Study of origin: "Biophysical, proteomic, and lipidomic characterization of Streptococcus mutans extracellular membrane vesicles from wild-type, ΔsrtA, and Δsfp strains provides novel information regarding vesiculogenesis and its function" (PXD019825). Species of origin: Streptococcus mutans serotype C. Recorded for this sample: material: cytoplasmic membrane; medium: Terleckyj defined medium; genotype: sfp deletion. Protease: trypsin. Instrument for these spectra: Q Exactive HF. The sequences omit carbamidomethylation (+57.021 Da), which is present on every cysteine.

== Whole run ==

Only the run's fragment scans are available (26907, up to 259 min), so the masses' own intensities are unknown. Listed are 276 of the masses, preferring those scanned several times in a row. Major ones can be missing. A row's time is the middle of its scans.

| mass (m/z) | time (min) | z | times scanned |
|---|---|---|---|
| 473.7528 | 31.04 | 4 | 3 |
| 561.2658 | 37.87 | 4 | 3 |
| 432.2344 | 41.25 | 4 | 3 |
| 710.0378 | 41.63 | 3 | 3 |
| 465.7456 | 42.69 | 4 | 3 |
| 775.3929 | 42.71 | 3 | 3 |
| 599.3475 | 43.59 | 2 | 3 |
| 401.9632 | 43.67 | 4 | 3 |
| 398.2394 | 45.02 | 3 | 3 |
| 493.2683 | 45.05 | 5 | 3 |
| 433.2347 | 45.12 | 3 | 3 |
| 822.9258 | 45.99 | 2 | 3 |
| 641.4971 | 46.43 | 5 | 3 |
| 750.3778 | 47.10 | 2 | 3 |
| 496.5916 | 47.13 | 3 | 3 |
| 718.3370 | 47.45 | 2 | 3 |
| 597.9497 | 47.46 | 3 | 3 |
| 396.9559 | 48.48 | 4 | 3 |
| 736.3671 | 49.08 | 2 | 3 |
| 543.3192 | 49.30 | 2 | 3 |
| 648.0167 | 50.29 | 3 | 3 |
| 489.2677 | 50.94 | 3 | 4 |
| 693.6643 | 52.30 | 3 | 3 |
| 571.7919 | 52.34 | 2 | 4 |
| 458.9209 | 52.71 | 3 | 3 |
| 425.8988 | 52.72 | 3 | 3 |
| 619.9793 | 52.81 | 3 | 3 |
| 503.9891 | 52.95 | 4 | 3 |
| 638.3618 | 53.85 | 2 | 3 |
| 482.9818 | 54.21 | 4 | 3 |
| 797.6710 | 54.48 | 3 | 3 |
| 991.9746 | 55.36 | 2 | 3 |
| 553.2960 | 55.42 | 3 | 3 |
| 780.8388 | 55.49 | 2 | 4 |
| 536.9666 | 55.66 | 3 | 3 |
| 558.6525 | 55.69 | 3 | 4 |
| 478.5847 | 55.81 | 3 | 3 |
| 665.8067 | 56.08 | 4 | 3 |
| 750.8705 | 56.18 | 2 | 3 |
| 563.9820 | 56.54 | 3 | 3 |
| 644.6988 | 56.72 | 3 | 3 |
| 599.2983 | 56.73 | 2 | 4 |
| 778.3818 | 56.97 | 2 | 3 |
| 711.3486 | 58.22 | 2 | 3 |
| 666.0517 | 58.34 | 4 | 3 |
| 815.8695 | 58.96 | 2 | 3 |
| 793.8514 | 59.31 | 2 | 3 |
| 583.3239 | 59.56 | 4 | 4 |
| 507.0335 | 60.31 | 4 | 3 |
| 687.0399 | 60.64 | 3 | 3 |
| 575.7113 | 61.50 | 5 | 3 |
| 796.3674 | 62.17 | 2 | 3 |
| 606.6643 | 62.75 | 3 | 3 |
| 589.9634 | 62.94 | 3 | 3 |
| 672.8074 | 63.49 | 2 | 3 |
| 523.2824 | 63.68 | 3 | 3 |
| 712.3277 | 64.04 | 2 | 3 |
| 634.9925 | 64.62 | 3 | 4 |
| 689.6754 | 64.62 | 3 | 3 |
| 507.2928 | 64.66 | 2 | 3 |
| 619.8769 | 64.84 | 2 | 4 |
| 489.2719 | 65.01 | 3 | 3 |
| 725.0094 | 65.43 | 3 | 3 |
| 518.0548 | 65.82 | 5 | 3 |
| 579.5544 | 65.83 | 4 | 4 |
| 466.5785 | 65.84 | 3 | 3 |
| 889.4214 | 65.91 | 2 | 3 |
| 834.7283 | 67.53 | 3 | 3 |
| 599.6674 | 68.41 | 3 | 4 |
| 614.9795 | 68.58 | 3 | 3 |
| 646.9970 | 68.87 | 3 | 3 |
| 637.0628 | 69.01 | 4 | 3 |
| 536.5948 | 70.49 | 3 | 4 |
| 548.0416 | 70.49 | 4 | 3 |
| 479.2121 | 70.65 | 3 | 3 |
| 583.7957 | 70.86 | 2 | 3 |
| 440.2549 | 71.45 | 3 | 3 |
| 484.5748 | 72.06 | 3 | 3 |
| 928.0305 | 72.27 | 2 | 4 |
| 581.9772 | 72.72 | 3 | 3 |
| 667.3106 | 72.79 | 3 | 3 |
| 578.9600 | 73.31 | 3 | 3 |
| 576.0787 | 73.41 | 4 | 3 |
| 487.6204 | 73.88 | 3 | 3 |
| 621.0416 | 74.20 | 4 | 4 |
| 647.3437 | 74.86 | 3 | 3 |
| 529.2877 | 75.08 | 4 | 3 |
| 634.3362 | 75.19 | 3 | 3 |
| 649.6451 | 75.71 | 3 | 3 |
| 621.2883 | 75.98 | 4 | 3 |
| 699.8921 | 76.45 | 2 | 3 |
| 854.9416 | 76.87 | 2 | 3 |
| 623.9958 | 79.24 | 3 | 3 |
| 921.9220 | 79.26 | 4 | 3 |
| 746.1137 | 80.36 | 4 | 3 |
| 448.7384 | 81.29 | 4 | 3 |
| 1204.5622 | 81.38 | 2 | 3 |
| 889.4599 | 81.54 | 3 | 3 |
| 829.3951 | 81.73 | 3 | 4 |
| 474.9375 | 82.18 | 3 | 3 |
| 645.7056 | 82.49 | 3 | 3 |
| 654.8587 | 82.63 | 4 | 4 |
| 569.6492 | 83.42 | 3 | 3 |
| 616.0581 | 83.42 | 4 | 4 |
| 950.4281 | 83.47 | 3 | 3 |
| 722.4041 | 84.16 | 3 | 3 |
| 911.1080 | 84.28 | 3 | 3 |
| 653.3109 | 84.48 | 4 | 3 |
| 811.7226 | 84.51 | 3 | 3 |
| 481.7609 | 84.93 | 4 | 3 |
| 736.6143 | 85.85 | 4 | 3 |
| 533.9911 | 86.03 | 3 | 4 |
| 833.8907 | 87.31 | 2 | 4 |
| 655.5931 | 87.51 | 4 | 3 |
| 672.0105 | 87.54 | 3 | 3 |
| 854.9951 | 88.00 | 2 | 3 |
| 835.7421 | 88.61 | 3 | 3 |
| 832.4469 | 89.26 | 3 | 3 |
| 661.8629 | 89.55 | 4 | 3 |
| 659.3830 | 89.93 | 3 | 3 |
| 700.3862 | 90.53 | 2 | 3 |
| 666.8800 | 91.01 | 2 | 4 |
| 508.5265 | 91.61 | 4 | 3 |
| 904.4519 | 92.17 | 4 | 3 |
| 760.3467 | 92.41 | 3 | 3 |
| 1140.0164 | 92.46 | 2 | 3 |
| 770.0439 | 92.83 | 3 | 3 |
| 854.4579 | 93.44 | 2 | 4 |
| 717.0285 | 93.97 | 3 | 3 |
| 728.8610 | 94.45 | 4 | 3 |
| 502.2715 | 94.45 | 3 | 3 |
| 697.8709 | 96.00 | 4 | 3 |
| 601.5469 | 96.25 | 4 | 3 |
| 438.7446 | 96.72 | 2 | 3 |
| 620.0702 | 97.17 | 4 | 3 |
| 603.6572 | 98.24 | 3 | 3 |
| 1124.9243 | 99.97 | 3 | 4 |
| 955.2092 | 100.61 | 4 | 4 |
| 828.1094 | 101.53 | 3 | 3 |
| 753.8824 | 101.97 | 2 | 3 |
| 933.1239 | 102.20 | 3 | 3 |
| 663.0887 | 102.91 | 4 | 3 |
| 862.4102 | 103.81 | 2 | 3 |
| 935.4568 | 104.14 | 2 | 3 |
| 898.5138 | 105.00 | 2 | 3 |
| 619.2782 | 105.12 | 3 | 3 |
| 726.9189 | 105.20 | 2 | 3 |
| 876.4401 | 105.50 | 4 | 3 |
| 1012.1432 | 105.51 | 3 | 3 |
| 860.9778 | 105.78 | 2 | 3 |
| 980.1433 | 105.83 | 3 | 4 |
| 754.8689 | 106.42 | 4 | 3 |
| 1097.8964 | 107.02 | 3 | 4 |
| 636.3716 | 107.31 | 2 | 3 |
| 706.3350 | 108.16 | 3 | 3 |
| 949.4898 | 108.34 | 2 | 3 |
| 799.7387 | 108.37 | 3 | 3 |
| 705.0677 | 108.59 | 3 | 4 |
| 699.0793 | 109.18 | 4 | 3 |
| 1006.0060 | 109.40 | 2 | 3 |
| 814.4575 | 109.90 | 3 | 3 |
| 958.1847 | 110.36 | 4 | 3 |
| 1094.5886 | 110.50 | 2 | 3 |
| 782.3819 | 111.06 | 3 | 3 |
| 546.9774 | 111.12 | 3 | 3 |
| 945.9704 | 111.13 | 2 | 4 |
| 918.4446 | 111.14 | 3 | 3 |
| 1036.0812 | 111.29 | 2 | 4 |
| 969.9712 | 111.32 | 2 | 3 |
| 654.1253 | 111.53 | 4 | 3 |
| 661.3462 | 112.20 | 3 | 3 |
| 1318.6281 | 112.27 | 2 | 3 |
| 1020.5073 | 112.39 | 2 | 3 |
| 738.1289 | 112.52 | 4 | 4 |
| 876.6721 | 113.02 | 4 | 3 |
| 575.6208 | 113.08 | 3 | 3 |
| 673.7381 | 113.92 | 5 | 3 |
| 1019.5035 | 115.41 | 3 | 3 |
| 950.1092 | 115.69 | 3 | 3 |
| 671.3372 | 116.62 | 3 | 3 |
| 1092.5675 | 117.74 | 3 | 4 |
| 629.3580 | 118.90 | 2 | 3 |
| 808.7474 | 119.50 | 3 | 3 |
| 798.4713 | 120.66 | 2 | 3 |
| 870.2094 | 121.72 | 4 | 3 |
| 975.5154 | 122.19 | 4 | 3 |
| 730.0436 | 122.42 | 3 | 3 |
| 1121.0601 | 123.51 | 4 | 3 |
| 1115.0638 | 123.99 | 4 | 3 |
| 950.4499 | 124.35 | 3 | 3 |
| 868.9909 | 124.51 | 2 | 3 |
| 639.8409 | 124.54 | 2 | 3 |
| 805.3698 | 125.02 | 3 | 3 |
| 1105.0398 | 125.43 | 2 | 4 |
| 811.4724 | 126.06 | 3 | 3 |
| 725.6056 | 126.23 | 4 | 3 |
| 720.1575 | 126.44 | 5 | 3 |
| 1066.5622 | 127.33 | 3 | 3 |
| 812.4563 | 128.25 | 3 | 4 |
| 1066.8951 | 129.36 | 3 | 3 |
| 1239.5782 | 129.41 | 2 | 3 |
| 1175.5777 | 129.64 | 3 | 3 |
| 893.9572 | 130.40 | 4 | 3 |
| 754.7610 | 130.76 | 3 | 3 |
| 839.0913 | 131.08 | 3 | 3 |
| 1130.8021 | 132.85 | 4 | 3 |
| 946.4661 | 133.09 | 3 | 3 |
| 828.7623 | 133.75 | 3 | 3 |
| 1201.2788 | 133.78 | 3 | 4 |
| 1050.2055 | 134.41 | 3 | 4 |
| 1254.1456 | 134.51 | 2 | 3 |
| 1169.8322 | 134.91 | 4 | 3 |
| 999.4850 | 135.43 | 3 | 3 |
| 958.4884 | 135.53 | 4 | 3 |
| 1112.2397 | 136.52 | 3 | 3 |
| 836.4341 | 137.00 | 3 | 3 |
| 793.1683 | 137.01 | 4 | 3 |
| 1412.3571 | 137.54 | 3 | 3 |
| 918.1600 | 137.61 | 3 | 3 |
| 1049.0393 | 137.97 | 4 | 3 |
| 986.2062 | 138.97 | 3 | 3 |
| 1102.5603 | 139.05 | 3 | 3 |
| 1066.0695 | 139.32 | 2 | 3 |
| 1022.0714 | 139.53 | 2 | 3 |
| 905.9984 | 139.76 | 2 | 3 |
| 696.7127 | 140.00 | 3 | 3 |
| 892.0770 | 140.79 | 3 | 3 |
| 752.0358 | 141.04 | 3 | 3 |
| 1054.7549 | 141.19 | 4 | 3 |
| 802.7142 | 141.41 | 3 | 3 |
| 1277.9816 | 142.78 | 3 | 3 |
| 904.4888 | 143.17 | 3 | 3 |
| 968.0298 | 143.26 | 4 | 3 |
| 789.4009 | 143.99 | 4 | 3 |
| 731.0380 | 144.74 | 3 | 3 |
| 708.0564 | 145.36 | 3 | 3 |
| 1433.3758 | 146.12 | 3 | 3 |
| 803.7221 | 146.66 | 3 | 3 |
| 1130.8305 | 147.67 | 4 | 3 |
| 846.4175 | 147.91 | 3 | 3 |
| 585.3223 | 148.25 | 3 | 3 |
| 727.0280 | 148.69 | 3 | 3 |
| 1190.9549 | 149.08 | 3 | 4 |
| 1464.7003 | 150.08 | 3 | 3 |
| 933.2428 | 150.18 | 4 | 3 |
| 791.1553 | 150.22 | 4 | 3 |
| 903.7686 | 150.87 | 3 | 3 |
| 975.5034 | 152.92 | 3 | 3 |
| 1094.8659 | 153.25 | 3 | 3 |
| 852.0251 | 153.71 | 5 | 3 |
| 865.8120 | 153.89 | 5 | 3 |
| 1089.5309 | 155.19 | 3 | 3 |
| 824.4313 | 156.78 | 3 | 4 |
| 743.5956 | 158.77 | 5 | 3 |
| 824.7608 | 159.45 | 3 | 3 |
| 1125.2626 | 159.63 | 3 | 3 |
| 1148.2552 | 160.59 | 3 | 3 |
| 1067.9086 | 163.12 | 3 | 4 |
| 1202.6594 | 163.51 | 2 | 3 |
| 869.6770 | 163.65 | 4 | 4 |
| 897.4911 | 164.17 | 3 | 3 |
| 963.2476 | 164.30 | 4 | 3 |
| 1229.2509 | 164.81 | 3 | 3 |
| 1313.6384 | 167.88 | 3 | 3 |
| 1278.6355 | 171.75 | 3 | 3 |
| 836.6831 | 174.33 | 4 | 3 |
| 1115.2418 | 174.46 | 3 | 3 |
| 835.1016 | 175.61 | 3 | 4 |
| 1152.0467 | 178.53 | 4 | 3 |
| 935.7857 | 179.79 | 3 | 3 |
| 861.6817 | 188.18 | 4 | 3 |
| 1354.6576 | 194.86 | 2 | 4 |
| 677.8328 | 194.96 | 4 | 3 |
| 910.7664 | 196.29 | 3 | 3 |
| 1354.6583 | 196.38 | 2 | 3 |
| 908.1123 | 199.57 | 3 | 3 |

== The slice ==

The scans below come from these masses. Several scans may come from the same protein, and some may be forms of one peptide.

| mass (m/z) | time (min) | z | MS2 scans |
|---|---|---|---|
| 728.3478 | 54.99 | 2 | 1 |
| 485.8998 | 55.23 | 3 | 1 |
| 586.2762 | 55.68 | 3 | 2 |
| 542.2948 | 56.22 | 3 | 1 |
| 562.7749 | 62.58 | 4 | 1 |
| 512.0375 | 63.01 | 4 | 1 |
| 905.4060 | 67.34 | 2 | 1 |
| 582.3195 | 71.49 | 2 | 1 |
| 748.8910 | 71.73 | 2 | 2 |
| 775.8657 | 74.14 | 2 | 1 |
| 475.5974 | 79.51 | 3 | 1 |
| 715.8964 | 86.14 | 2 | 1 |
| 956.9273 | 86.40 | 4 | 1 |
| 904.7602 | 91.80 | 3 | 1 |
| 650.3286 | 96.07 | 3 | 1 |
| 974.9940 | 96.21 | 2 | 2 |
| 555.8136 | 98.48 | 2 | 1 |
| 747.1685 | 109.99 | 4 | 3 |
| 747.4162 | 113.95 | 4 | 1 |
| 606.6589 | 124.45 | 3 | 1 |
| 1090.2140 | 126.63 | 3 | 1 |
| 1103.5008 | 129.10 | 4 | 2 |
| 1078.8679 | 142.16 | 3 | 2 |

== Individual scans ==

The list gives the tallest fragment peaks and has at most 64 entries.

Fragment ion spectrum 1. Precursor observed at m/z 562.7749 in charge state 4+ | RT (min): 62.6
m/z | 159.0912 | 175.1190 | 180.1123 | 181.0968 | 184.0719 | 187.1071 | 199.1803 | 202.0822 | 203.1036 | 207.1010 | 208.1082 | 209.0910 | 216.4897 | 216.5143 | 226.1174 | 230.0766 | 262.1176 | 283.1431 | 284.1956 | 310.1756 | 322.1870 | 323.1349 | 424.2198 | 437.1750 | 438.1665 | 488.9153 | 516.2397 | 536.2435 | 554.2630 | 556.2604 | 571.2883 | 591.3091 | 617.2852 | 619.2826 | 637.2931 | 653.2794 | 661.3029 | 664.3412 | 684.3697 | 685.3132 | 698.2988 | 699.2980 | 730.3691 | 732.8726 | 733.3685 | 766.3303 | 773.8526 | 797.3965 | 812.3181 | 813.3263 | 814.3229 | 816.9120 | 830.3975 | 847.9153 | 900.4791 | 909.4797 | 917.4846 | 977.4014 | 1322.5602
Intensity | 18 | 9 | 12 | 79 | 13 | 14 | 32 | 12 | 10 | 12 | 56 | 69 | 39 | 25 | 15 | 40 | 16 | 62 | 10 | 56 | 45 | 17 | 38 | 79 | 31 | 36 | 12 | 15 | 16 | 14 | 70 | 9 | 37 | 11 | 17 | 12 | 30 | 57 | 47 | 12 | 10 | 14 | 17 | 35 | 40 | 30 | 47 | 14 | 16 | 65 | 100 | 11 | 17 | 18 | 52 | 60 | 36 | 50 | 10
Assignment: QPNDVTEHFRDPQIFNYK
How sure: firm, 99%
Protein: Sucrose-6-phosphate hydrolase (scrB, P13522)
Labelled peaks:
437.18 → b4-H2O
571.29 → y4
209.09 → b2-NH3
909.48 → y7
664.34 → y10++
208.11 → b2-H2O
310.18 → y2
773.85 → b13-H2O++
684.37 → y5
230.08 → internal ND
733.37 → y11++ 13C
424.22 → y3
488.92 → y11+++
732.87 → y11++
438.17 → b4-NH3
766.33 → b7-H2O
661.30 → b11-H2O++
847.92 → y13++
637.29 → b6-H2O
323.13 → b3-NH3
830.40 → b14-H2O++
262.12 → internal FN
554.26 → b5
226.12 → b2
536.24 → b5-H2O
556.26 → internal HFRD
797.40 → y12++
202.08 → internal ND-CO
1322.56 → b11-NH3

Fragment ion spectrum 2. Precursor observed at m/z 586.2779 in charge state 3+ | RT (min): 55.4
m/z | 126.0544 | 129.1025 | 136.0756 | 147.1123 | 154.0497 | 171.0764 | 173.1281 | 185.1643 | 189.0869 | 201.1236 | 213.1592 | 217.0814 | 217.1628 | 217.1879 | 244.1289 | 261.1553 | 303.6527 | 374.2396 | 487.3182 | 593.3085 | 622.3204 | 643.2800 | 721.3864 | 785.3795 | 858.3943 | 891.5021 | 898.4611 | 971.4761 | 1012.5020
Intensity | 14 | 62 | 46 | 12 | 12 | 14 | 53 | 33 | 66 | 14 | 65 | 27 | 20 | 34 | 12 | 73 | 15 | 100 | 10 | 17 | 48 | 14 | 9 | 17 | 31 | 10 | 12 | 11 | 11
Assignment: SELDYHNIYPNTYK
How sure: good, 90%
Protein: Sucrose-6-phosphate hydrolase (scrB, P13522)
Labelled peaks:
189.09 → a2
129.10 → y1-H2O
622.32 → y5
136.08 → Imm-Y
217.08 → b2
785.38 → y6
898.46 → y7
147.11 → y1
1012.50 → y8

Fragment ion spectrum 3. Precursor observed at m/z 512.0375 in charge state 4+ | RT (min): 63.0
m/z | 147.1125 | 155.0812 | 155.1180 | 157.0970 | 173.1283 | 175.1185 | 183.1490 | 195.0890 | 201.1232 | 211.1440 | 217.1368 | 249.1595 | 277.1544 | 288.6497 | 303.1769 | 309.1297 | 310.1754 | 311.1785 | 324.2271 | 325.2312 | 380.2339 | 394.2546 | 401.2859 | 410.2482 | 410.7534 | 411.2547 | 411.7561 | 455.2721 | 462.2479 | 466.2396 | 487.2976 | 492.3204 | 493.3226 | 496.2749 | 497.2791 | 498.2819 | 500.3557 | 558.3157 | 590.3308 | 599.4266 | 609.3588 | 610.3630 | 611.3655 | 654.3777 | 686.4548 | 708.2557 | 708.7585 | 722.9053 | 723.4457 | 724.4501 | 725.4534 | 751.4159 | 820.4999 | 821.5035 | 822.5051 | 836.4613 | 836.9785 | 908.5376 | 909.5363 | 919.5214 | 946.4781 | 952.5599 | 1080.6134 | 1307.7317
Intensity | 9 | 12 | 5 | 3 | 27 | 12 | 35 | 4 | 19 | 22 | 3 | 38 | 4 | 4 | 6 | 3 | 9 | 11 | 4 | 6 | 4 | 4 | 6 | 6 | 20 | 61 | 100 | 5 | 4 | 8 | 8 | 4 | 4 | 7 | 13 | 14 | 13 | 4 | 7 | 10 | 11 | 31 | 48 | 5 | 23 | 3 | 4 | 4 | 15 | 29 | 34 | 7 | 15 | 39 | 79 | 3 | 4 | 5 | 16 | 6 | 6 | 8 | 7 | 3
Assignment: YIPGIGHNLQEHSVVLIR
How sure: firm, 99%
Protein: Small ribosomal subunit protein uS12 (rpsL, P59167)
Labelled peaks:
249.16 → a2
686.45 → y6
500.36 → y4
175.12 → y1
599.43 → y5
952.56 → y8
590.33 → y16+++
751.42 → y13++
1080.61 → y9
401.29 → y3
654.38 → y11++
277.15 → b2
722.91 → y12++
836.46 → y15++
1307.73 → y11

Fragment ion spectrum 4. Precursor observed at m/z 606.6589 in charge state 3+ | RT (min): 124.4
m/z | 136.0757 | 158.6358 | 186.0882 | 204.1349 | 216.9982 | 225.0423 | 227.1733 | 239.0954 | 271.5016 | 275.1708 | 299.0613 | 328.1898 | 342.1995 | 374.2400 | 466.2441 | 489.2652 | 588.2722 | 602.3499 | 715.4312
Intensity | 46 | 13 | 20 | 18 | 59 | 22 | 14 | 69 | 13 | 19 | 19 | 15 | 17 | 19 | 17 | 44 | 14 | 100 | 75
Assignment: QALYEEAANIIIDVAGK
How sure: good, 90%
Protein: Shikimate kinase (aroK, A0AAX1K5B1)
Labelled peaks:
602.35 → y6
715.43 → y7
136.08 → Imm-Y
489.27 → y5
186.09 → internal AN
374.24 → y4
275.17 → y3
204.13 → y2
342.20 → internal IID
588.27 → b5-NH3
227.17 → internal II

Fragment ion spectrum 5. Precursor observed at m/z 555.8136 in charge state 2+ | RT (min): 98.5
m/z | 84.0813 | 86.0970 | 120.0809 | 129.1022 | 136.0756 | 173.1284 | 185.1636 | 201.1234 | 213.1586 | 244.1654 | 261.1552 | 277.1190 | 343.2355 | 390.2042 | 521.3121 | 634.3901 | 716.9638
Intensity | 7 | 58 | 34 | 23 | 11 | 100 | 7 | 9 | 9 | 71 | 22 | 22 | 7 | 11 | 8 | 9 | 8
Assignment: SIFEIFINK
How sure: firm, 99%
Protein: Sucrose-6-phosphate hydrolase (scrB, P13522)
Labelled peaks:
173.13 → a2
86.10 → Imm-L/I
120.08 → Imm-F
129.10 → y1-H2O
261.16 → y2
277.12 → internal FE
390.20 → internal IFE
201.12 → b2
634.39 → y5
521.31 → y4
84.08 → Imm-K-NH3

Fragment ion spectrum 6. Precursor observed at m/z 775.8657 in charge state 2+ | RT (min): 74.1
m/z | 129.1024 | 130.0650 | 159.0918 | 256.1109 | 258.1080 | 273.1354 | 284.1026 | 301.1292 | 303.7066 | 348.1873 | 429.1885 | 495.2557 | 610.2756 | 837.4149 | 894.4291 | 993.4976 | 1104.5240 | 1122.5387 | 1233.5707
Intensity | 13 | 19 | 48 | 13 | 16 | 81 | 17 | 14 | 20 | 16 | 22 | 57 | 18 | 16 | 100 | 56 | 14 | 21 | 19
Assignment: NWQEVGNLDFGGSK
How sure: firm, 99%
Protein: Sucrose-6-phosphate hydrolase (scrB, P13522)
Labelled peaks:
894.43 → y9
273.14 → a2
495.26 → y5
993.50 → y10
159.09 → Imm-W
429.19 → b3
1122.54 → y11
1233.57 → y12-NH3
610.28 → y6
284.10 → b2-NH3
837.41 → y8
348.19 → y4
258.11 → internal QE
301.13 → b2
1104.52 → y11-H2O
129.10 → y1-H2O

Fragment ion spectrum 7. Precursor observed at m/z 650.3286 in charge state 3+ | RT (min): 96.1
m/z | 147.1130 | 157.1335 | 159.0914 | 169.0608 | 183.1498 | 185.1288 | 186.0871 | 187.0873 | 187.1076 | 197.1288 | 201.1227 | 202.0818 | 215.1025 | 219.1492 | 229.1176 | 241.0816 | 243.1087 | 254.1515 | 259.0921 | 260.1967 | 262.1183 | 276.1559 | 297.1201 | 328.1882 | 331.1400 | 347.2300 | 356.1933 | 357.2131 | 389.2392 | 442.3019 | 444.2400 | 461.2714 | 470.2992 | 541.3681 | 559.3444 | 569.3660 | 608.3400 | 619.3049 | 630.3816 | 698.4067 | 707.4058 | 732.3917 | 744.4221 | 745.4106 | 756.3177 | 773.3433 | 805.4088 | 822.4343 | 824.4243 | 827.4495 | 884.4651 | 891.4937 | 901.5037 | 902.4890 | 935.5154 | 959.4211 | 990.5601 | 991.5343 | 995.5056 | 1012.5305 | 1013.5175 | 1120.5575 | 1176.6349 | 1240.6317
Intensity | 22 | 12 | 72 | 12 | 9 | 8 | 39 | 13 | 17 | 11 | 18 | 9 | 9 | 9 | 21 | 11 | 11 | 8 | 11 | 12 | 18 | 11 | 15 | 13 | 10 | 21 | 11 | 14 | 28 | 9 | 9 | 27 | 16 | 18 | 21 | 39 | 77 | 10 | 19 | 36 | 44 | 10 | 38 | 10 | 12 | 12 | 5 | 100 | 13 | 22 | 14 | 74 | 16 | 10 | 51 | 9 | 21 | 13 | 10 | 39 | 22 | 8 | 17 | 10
Assignment: IADSNNSAWVFNAGILEK
How sure: firm, 99%
Protein: Mid-cell-anchored protein Z (mapZ, Q8DVK9)
Labelled peaks:
891.49 → y8
159.09 → Imm-W
744.42 → y7
389.24 → y3
147.11 → y1
990.56 → y9
559.34 → y5
630.38 → y6
1176.63 → y10
756.32 → b8-NH3
773.34 → b8
157.13 → a2
243.11 → internal NAG
356.19 → internal NAGI
276.16 → y2
959.42 → b9
185.13 → b2
Likely also present: KLDLVEEGQLDVFNSLK (3+, m/z 649.69): y2 260.20, y3 347.23, b3 357.21, y4 461.27, b4 470.30, b5 569.37, y5 608.34, b6 698.41, y6 707.41, y7 822.43, b7 827.45, y8 935.52, b9 1012.53

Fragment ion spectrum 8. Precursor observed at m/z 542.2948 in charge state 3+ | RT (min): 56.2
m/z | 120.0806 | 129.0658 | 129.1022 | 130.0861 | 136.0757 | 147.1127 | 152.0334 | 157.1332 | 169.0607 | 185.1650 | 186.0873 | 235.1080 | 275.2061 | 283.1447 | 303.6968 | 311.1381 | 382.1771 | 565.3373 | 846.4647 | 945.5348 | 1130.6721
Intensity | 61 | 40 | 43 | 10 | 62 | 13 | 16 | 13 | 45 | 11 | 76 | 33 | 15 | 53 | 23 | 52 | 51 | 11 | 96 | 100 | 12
Assignment: GQFYAIVGAQSLDKK
How sure: good, 90%
Protein: Sucrose-6-phosphate hydrolase (scrB, P13522)
Labelled peaks:
945.53 → y9
846.46 → y8
186.09 → b2
136.08 → Imm-Y
120.08 → Imm-F
283.14 → internal FY-CO
311.14 → internal FY
382.18 → internal FYA
169.06 → b2-NH3
129.10 → y1-H2O
129.07 → internal GA
235.11 → internal YA
275.21 → y2
147.11 → y1
565.34 → y11++
130.09 → y1-NH3

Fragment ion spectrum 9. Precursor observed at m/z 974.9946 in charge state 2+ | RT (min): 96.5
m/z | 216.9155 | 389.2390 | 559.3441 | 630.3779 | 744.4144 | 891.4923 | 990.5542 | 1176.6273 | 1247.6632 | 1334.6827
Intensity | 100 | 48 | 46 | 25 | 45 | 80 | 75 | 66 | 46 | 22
Same neutral mass as scan 7, at another charge and at about the same time. The peaks in common include scan 7's y3, y5, y6, y7, y8, y9 and y10.
Assignment: IADSNNSAWVFNAGILEK
How sure: good, 90%
Protein: Mid-cell-anchored protein Z (mapZ, Q8DVK9)
Labelled peaks:
891.49 → y8
990.55 → y9
1176.63 → y10
389.24 → y3
1247.66 → y11
559.34 → y5
744.41 → y7
630.38 → y6
1334.68 → y12

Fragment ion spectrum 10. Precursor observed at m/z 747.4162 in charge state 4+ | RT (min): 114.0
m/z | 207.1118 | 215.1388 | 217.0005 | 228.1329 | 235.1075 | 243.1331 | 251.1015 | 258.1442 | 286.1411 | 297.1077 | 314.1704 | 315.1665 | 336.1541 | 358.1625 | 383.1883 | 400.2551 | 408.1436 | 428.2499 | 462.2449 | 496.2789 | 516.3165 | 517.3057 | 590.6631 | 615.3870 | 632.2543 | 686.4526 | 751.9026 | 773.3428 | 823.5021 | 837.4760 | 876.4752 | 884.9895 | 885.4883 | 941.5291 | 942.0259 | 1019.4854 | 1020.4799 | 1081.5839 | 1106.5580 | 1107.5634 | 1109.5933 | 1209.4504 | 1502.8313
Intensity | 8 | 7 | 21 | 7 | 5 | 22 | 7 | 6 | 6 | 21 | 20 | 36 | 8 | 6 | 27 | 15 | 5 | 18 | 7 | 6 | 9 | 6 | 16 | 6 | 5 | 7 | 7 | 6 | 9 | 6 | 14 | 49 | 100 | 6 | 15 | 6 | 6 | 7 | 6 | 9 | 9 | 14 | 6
Assignment: LSNLIEVTAYIPGIGHNLQ(+0.98)EHSVVLIR
How sure: tentative, 60%
Other possibilities: LSNLIEVTAYIPGIGHN(+0.98)LQEHSVVLIR [speculative, 25%]
Too few site-determining ions to place the modification firmly.
Protein: Small ribosomal subunit protein uS12 (rpsL, P59167)
Labelled peaks (first sequence):
885.49 → y16++
315.17 → b3
243.13 → internal IE
428.25 → b4
590.66 → y16+++
942.03 → y17++
400.26 → a4
876.48 → y16-H2O++
1109.59 → y20++
823.50 → y7
336.15 → internal TAY
207.11 → internal AY-CO
228.13 → internal NL
751.90 → y13++
686.45 → y6
462.24 → internal PGIGH
215.14 → internal IE-CO
1081.58 → y9
1502.83 → y13
941.53 → b9
235.11 → internal AY

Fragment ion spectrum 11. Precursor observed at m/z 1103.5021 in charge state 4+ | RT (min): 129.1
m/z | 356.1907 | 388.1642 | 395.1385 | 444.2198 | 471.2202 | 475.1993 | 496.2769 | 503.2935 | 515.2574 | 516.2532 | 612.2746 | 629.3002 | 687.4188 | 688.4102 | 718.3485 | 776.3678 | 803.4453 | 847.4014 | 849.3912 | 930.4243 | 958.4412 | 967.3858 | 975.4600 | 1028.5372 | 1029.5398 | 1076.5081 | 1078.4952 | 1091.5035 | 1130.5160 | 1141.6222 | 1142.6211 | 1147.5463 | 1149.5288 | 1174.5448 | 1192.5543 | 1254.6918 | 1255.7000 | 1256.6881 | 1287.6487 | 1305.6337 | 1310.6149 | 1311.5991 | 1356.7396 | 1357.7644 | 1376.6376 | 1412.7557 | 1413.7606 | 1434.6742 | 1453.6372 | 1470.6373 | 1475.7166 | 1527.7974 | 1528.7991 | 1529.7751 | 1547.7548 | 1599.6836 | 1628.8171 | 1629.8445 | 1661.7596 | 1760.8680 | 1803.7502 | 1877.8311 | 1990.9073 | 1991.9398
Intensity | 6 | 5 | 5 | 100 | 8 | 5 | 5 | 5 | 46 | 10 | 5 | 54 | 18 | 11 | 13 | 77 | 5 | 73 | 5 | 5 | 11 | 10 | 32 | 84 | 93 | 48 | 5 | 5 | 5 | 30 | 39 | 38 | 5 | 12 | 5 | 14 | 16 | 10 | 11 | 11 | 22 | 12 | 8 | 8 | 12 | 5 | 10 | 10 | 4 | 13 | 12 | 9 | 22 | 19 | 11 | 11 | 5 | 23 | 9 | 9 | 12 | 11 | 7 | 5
Assignment: VCQSFDTEKPALVDASEIQNLDFGFECYATQAFNAPDGR
How sure: firm, 99%
Protein: Sucrose-6-phosphate hydrolase (scrB, P13522)
Labelled peaks:
444.22 → y4
776.37 → y7
847.40 → y8
629.30 → y6
1076.51 → y10
515.26 → y5
1147.55 → y11
975.46 → y9
1310.61 → y12
1470.64 → y13
1376.64 → b12
1475.72 → b13
1803.75 → y16
958.44 → y9-NH3
1599.68 → y14
1877.83 → b17
967.39 → b8
1661.76 → b15
471.22 → internal QNLD
1990.91 → b18
356.19 → internal IQN
388.16 → b3
930.42 → b17-H2O++
475.20 → b4
395.14 → internal CYA
1130.52 → y11-NH3
496.28 → internal PALVD
612.27 → y6-NH3

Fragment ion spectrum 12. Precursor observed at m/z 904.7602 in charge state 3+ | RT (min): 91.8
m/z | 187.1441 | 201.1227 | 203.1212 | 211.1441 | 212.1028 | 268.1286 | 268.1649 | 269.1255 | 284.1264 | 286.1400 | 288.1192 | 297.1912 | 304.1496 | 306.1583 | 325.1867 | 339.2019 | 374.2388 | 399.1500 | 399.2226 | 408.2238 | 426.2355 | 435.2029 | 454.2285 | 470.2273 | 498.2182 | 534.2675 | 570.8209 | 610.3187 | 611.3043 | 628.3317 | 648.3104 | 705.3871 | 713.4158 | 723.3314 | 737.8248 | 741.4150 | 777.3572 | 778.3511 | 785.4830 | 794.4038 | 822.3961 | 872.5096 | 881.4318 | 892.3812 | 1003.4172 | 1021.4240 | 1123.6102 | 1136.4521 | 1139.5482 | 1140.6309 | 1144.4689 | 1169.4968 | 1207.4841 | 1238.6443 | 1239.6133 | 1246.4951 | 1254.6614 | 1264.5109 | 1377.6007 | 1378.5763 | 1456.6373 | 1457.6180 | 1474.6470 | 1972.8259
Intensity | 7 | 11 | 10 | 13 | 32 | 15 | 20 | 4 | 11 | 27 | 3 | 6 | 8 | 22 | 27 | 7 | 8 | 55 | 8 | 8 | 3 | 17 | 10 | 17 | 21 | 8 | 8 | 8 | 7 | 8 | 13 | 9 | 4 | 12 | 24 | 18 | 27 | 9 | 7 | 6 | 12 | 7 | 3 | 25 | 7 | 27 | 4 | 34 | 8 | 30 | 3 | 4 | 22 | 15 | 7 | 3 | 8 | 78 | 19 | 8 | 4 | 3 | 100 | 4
Assignment: none found

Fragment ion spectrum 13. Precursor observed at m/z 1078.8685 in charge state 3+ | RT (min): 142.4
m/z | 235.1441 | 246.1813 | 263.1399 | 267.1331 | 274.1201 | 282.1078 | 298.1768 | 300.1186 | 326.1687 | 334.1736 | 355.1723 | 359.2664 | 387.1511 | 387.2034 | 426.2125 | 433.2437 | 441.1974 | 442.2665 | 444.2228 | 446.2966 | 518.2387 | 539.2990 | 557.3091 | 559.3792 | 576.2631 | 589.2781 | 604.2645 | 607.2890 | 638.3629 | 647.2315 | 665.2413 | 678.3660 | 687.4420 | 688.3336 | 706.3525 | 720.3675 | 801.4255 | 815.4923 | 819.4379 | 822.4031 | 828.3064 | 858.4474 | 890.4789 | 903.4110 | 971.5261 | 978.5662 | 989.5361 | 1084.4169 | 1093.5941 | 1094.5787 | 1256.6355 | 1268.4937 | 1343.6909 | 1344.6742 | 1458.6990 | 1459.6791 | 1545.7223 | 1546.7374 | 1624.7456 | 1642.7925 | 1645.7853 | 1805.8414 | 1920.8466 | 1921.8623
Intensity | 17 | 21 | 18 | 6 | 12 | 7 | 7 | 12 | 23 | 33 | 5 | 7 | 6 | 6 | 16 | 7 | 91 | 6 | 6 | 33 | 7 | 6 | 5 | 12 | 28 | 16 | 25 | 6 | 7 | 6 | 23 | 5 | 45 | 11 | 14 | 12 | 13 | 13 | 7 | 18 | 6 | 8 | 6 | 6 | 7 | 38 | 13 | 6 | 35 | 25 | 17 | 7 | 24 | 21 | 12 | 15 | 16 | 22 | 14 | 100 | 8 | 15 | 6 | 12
Assignment: VYAVSWIGLPDIDYPSDSYDYQGALSLVK
How sure: firm, 99%
Protein: Sucrose-6-phosphate hydrolase (scrB, P13522)
Labelled peaks:
1642.79 → y15
441.20 → internal PDID
687.44 → y7
978.57 → y9
1093.59 → y10
334.17 → b3
446.30 → y4
604.26 → internal PDIDY
1343.69 → y12
665.24 → internal PSDSYD
326.17 → internal LPD
1546.74 → y14 13C
246.18 → y2
263.14 → b2
1256.64 → y11
235.14 → a2
1545.72 → y14
1805.84 → y16
706.35 → b6
815.49 → y8
989.54 → b9
801.43 → b7-H2O
300.12 → internal PSD
1458.70 → y13
274.12 → internal SW
559.38 → y5
688.33 → b6-H2O
858.45 → b8-H2O
282.11 → internal PSD-H2O
433.24 → b4
971.53 → b9-H2O
819.44 → b7
359.27 → y3
444.22 → internal AVSW
387.20 → internal SWI
387.15 → internal PSDS

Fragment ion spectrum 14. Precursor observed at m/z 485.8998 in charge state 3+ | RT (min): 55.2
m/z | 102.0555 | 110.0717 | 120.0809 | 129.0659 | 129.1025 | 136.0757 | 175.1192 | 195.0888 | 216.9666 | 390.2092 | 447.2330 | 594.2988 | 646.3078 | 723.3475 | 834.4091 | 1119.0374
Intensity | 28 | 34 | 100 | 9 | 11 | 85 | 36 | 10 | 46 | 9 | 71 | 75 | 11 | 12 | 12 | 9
Assignment: AGEQYALEFGSQR
How sure: firm, 99%
Protein: Sucrose-6-phosphate hydrolase (scrB, P13522)
Labelled peaks:
120.08 → Imm-F
136.08 → Imm-Y
594.30 → y5
447.23 → y4
175.12 → y1
102.06 → Imm-E
723.35 → y6
390.21 → y3
129.07 → b2

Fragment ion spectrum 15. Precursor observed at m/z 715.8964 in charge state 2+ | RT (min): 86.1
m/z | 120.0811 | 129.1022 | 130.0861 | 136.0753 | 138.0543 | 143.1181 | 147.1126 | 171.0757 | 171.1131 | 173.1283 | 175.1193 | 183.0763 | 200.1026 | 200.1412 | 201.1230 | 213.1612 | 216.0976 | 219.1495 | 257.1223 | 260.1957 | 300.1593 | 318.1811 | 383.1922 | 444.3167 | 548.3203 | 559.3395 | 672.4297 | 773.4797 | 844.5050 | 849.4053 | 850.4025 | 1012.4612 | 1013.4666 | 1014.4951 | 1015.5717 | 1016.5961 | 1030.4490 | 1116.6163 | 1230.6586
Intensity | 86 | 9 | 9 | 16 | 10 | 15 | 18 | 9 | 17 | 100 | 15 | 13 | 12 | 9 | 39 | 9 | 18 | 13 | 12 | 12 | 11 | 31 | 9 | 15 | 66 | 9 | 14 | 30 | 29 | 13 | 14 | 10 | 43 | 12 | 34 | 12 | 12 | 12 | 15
Assignment: SLNTGNATLDALLK
How sure: firm, 99%
Protein: Mid-cell-anchored protein Z (mapZ, Q8DVK9)
Labelled peaks:
173.13 → a2
201.12 → b2
1015.57 → y10
773.48 → y7
844.51 → y8
147.11 → y1
216.10 → internal NT
1230.66 → y12
444.32 → y4
672.43 → y6
1116.62 → y11
260.20 → y2
559.34 → y5
130.09 → y1-NH3
129.10 → y1-H2O

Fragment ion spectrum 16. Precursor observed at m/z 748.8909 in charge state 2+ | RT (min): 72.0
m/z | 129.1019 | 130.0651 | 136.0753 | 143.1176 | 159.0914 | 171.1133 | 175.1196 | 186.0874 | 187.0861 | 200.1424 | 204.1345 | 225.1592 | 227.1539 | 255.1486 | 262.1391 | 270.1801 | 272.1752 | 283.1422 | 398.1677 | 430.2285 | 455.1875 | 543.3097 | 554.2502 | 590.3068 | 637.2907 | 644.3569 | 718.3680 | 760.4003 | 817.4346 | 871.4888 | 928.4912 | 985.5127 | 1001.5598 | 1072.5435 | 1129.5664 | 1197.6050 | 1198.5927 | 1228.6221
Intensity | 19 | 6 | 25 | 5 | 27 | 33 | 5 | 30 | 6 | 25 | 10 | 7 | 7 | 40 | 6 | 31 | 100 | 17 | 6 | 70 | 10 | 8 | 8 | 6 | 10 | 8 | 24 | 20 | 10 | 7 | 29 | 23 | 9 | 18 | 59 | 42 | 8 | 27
Compared with scan 8, this peptide measures about 128.10 Da lighter. The peaks in common include that scan's b2. Moved by the same mass: scan 8's y8 to 718.37 (y7 here), y9 to 817.43 (y8 here).
Assignment: GQFYAIVGAQSLDK
How sure: good, 90%
Protein: Sucrose-6-phosphate hydrolase (scrB, P13522)
Labelled peaks:
186.09 → b2
136.08 → Imm-Y
718.37 → y7
129.10 → y1-H2O
817.43 → y8
1001.56 → y10
262.14 → y2
590.31 → y5

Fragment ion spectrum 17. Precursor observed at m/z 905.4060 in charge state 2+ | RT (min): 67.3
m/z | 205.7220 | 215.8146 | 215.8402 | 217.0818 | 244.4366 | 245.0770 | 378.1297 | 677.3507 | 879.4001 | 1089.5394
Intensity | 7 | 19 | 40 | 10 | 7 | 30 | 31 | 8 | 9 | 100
Assignment: DEFDDVPLSDTQETAK
How sure: good, 90%
Protein: Mid-cell-anchored protein Z (mapZ, Q8DVK9)
Labelled peaks:
1089.54 → y10
378.13 → internal FDD
245.08 → b2
217.08 → a2
879.40 → y8
677.35 → y6

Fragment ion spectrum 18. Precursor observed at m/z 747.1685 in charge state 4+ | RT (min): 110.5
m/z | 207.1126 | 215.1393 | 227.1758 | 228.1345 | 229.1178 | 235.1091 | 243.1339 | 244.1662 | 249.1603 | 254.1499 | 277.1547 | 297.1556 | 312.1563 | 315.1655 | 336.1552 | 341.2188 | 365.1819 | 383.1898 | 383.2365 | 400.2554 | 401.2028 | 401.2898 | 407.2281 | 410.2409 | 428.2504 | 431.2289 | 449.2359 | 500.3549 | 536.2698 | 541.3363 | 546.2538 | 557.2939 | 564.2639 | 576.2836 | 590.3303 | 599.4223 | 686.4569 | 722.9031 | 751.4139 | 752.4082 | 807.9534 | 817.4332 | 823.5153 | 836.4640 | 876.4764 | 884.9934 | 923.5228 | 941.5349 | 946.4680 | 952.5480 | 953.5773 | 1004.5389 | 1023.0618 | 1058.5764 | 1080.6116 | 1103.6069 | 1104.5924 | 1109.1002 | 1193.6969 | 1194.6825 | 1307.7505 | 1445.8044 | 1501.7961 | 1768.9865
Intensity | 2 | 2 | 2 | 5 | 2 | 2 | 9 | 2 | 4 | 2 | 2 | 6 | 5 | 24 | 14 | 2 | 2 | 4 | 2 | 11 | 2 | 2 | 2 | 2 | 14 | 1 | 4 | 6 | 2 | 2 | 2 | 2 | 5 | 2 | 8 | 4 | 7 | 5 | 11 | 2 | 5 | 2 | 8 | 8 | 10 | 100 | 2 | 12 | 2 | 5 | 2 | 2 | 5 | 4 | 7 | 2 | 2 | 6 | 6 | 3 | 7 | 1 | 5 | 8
Compared with scan 3, the neutral mass is about 940.52 Da heavier. Shared peaks include that scan's y6, y8, y9, y11, y12++, y13++, y15++ and y16+++.
Assignment: LSNLIEVTAYIPGIGHNLQEHSVVLIR
How sure: firm, 99%
Protein: Small ribosomal subunit protein uS12 (rpsL, P59167)
Labelled peaks:
884.99 → y16++
315.17 → b3
428.25 → b4
336.16 → internal TAY
941.53 → b9
751.41 → y13++
400.26 → a4
876.48 → y16-NH3++
243.13 → internal IE
1768.99 → y16
823.52 → y7
590.33 → y16+++
836.46 → y15++
1080.61 → y9
1307.75 → y11
686.46 → y6
297.16 → b3-H2O
1193.70 → y10
1109.10 → y20++
500.35 → y4
952.55 → y8
1023.06 → y18++
807.95 → y14++
722.90 → y12++
228.13 → internal NL
1501.80 → y13
449.24 → internal TAYI
599.42 → y5
249.16 → internal YI-CO
1058.58 → y19++
401.20 → internal EVTA
227.18 → internal LI
341.22 → internal NLI
752.41 → b7-NH3
215.14 → internal IE-CO
401.29 → y3
229.12 → internal EV
277.15 → internal YI
410.24 → b4-H2O
541.34 → b5
576.28 → internal PGIGHN
923.52 → b9-H2O
1104.59 → b10
235.11 → internal AY
207.11 → internal AY-CO
431.23 → internal YIPG

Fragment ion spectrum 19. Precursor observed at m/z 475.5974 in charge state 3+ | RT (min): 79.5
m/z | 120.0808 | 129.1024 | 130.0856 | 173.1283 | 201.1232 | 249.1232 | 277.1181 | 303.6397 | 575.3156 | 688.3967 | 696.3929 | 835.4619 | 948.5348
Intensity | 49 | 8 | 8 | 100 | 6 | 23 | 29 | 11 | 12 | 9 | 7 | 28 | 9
Compared with scan 5, this peptide measures about 314.16 Da heavier. Shared peaks include that scan's b2. Moved by the same mass: that scan's y2 to 575.32 (y5 here), y4 to 835.46 (y7 here), y5 to 948.53 (y8 here).
Assignment: SIFEIFINKGEK
How sure: good, 90%
Protein: Sucrose-6-phosphate hydrolase (scrB, P13522)
Labelled peaks:
173.13 → a2
120.08 → Imm-F
277.12 → internal FE
835.46 → y7
249.12 → internal FE-CO
575.32 → y5
948.53 → y8
688.40 → y6
129.10 → y1-H2O
130.09 → y1-NH3
201.12 → b2

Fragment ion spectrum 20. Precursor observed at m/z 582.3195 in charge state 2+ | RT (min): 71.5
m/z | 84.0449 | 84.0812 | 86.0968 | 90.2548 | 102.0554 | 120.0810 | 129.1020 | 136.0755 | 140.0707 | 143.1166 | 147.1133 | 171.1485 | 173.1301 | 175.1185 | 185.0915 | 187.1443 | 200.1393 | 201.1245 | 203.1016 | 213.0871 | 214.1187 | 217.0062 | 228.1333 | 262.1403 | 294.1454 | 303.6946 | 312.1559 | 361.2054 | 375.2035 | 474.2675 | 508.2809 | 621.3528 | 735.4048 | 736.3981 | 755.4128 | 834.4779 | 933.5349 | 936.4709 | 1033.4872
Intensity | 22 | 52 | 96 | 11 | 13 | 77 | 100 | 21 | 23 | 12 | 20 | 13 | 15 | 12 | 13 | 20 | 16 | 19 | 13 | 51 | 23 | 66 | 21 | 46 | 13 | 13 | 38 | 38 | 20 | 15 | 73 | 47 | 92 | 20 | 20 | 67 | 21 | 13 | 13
Assignment: ETVVNIFVDK
How sure: firm, 99%
Protein: Sucrose-6-phosphate hydrolase (scrB, P13522)
Labelled peaks:
129.10 → y1-H2O
86.10 → Imm-L/I
735.40 → y6
120.08 → Imm-F
508.28 → y4
834.48 → y7
84.08 → Imm-K-NH3
213.09 → b2-H2O
621.35 → y5
262.14 → y2
312.16 → b3-H2O
361.21 → y3
214.12 → internal VN
84.04 → Imm-E-H2O
228.13 → internal NI
933.53 → y8
147.11 → y1
375.20 → internal NIF
201.12 → internal TV
200.14 → internal NI-CO
173.13 → internal TV-CO
203.10 → a2
102.06 → a1

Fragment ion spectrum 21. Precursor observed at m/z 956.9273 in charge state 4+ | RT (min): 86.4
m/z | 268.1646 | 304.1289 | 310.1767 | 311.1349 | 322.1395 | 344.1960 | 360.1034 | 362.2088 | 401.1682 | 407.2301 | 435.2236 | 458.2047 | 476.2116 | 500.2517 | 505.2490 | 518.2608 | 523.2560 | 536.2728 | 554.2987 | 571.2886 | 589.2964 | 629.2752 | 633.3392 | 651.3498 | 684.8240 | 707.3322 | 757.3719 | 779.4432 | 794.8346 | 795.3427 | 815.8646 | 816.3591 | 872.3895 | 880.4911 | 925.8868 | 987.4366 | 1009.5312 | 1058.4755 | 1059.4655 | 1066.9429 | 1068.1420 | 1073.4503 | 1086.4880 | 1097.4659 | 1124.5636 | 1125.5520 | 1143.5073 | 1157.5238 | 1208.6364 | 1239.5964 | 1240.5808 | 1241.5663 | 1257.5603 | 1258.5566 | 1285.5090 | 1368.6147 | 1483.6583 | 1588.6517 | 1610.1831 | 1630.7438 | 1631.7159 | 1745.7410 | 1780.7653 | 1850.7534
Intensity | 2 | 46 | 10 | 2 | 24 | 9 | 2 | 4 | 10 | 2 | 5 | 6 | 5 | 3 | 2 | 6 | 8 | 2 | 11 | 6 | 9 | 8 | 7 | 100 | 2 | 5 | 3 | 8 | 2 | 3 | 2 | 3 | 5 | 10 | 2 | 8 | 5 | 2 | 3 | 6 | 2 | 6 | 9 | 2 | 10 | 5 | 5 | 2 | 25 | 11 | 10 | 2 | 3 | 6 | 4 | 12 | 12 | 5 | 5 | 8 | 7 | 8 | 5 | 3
Assignment: SSFLTAPTSDLDKDDVGNSEDFDEDDETKPPFYK
How sure: firm, 99%
Protein: Mid-cell-anchored protein Z (mapZ, Q8DVK9)
Labelled peaks:
651.35 → y5
304.13 → b3-H2O
322.14 → b3
1483.66 → y12
1368.61 → y11
1239.60 → y10
554.30 → y4
310.18 → y2
1124.56 → y9
401.17 → internal PTSD
880.49 → y7
589.30 → b6-H2O
344.20 → internal FLT-H2O
779.44 → y6
1630.74 → y13
629.28 → internal PTSDLD
1745.74 → y14
518.26 → b5-H2O
1073.45 → y28+++
1066.94 → y18++
1009.53 → y8
435.22 → b4
362.21 → internal FLT
816.36 → y13++ 13C
407.23 → a4
536.27 → b5
360.10 → internal DED
684.82 → y11++
815.86 → y13++

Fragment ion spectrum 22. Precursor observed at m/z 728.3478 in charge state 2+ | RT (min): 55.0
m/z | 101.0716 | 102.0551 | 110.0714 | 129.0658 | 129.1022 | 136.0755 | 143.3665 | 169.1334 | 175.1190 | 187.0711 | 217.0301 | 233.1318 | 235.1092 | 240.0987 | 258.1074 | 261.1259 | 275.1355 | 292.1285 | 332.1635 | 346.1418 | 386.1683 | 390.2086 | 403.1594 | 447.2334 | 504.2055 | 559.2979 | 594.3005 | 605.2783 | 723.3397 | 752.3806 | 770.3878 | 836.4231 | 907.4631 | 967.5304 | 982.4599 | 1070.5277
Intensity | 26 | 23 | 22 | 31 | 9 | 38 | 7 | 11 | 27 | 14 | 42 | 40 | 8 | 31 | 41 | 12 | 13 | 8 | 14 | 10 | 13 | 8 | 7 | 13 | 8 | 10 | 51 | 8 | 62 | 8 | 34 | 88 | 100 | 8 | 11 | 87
The same neutral mass as scan 14, in a different charge state and at about the same time. The peaks in common include that scan's b2, y1, y3, y4, y5 and y6.
Assignment: AGEQYALEFGSQR
How sure: firm, 99%
Protein: Sucrose-6-phosphate hydrolase (scrB, P13522)
Labelled peaks:
907.46 → y8
836.42 → y7
1070.53 → y9
723.34 → y6
594.30 → y5
258.11 → b3
136.08 → Imm-Y
129.07 → b2
240.10 → b3-H2O
175.12 → y1
101.07 → a2
102.06 → Imm-E
187.07 → internal GE
447.23 → y4
386.17 → b4
390.21 → y3
292.13 → internal QY
235.11 → internal YA

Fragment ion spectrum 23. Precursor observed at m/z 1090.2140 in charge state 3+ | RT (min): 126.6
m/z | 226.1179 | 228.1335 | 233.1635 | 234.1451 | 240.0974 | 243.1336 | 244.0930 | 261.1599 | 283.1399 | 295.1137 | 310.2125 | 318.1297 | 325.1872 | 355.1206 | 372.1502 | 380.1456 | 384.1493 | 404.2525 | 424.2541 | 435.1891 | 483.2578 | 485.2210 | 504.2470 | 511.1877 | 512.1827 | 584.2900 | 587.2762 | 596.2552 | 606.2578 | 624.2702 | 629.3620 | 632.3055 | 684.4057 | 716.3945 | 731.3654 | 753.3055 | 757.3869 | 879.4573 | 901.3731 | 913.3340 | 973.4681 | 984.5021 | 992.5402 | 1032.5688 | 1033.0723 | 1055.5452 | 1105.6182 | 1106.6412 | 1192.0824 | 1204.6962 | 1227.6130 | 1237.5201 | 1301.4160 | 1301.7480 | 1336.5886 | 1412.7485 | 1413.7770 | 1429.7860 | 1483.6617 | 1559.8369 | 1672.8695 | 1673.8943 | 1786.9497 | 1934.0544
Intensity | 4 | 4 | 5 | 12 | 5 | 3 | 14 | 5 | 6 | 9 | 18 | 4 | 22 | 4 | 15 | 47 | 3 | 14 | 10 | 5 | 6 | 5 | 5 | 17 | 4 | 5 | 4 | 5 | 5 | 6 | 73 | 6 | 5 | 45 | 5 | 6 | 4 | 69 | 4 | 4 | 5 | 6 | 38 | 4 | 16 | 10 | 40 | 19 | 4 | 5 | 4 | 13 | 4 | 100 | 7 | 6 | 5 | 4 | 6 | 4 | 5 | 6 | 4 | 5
Assignment: SEYMIECPNLVFINEQPVLIYSPQGLSK
How sure: firm, 99%
Protein: Sucrose-6-phosphate hydrolase (scrB, P13522)
Labelled peaks:
1301.75 → y12
629.36 → y6
879.46 → y8
380.15 → b3
716.39 → y7
1105.62 → y10
992.54 → y9
325.19 → internal PNL
310.21 → internal PVL
511.19 → b4
372.15 → internal NEQ
244.09 → internal NE
404.25 → y4
1237.52 → b10
234.15 → y2
424.25 → internal PNLV
295.11 → internal YM
1336.59 → b11
624.27 → b5
753.31 → b6
483.26 → internal PQGLS
1483.66 → b12
283.14 → internal PQG
684.41 → internal PNLVFI
1204.70 → y11
485.22 → internal CPNL
261.16 → internal FI
606.26 → b5-H2O
233.16 → internal FI-CO
504.25 → internal FINE
913.33 → b7
226.12 → internal QP
228.13 → internal NL
243.13 → internal IE

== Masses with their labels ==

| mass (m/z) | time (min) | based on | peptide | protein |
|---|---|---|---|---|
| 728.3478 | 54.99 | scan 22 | AGEQYALEFGSQR | scrB |
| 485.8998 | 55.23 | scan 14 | AGEQYALEFGSQR | scrB |
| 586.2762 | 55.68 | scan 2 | SELDYHNIYPNTYK | scrB |
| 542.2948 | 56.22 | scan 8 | GQFYAIVGAQSLDKK | scrB |
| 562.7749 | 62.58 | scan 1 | QPNDVTEHFRDPQIFNYK | scrB |
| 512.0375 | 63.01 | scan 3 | YIPGIGHNLQEHSVVLIR | rpsL |
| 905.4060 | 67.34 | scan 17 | DEFDDVPLSDTQETAK | mapZ |
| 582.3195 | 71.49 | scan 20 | ETVVNIFVDK | scrB |
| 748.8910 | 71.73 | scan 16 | GQFYAIVGAQSLDK | scrB |
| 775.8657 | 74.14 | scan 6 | NWQEVGNLDFGGSK | scrB |
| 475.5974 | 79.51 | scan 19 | SIFEIFINKGEK | scrB |
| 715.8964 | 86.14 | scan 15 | SLNTGNATLDALLK | mapZ |
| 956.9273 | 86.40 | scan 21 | SSFLTAPTSDLDKDDVGNSEDFDEDDETKPPFYK | mapZ |
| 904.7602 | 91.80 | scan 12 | unassigned | - |
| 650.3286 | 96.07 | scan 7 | IADSNNSAWVFNAGILEK | mapZ |
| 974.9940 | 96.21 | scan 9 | IADSNNSAWVFNAGILEK | mapZ |
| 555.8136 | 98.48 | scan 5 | SIFEIFINK | scrB |
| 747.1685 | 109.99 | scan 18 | LSNLIEVTAYIPGIGHNLQEHSVVLIR | rpsL |
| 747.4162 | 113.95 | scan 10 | LSNLIEVTAYIPGIGHNLQ(+0.98)EHSVVLIR (site uncertain) | rpsL |
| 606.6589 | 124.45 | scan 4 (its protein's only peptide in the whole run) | QALYEEAANIIIDVAGK | aroK (rests on one peptide) |
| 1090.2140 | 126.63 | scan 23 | SEYMIECPNLVFINEQPVLIYSPQGLSK | scrB |
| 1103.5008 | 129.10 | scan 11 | VCQSFDTEKPALVDASEIQNLDFGFECYATQAFNAPDGR | scrB |
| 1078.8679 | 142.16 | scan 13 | VYAVSWIGLPDIDYPSDSYDYQGALSLVK | scrB |

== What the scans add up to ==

- Scans 1, 2, 5, 6, 8, 11, 13, 14, 16, 19, 20, 22 and 23: 12 peptides of Sucrose-6-phosphate hydrolase (scrB, P13522). These scans cover residues 157-189, 204-327, 407-419 and 427-448 of its 479 residues.
- Scans 3, 10 and 18: 2 peptides of Small ribosomal subunit protein uS12 (rpsL, P59167). These scans cover residues 70-96 of its 137 residues.
- Scans 7, 9, 15, 17 and 21: 4 peptides of Mid-cell-anchored protein Z (mapZ, Q8DVK9). These scans cover residues 117-132, 139-172, 319-332 and 441-458 of its 521 residues.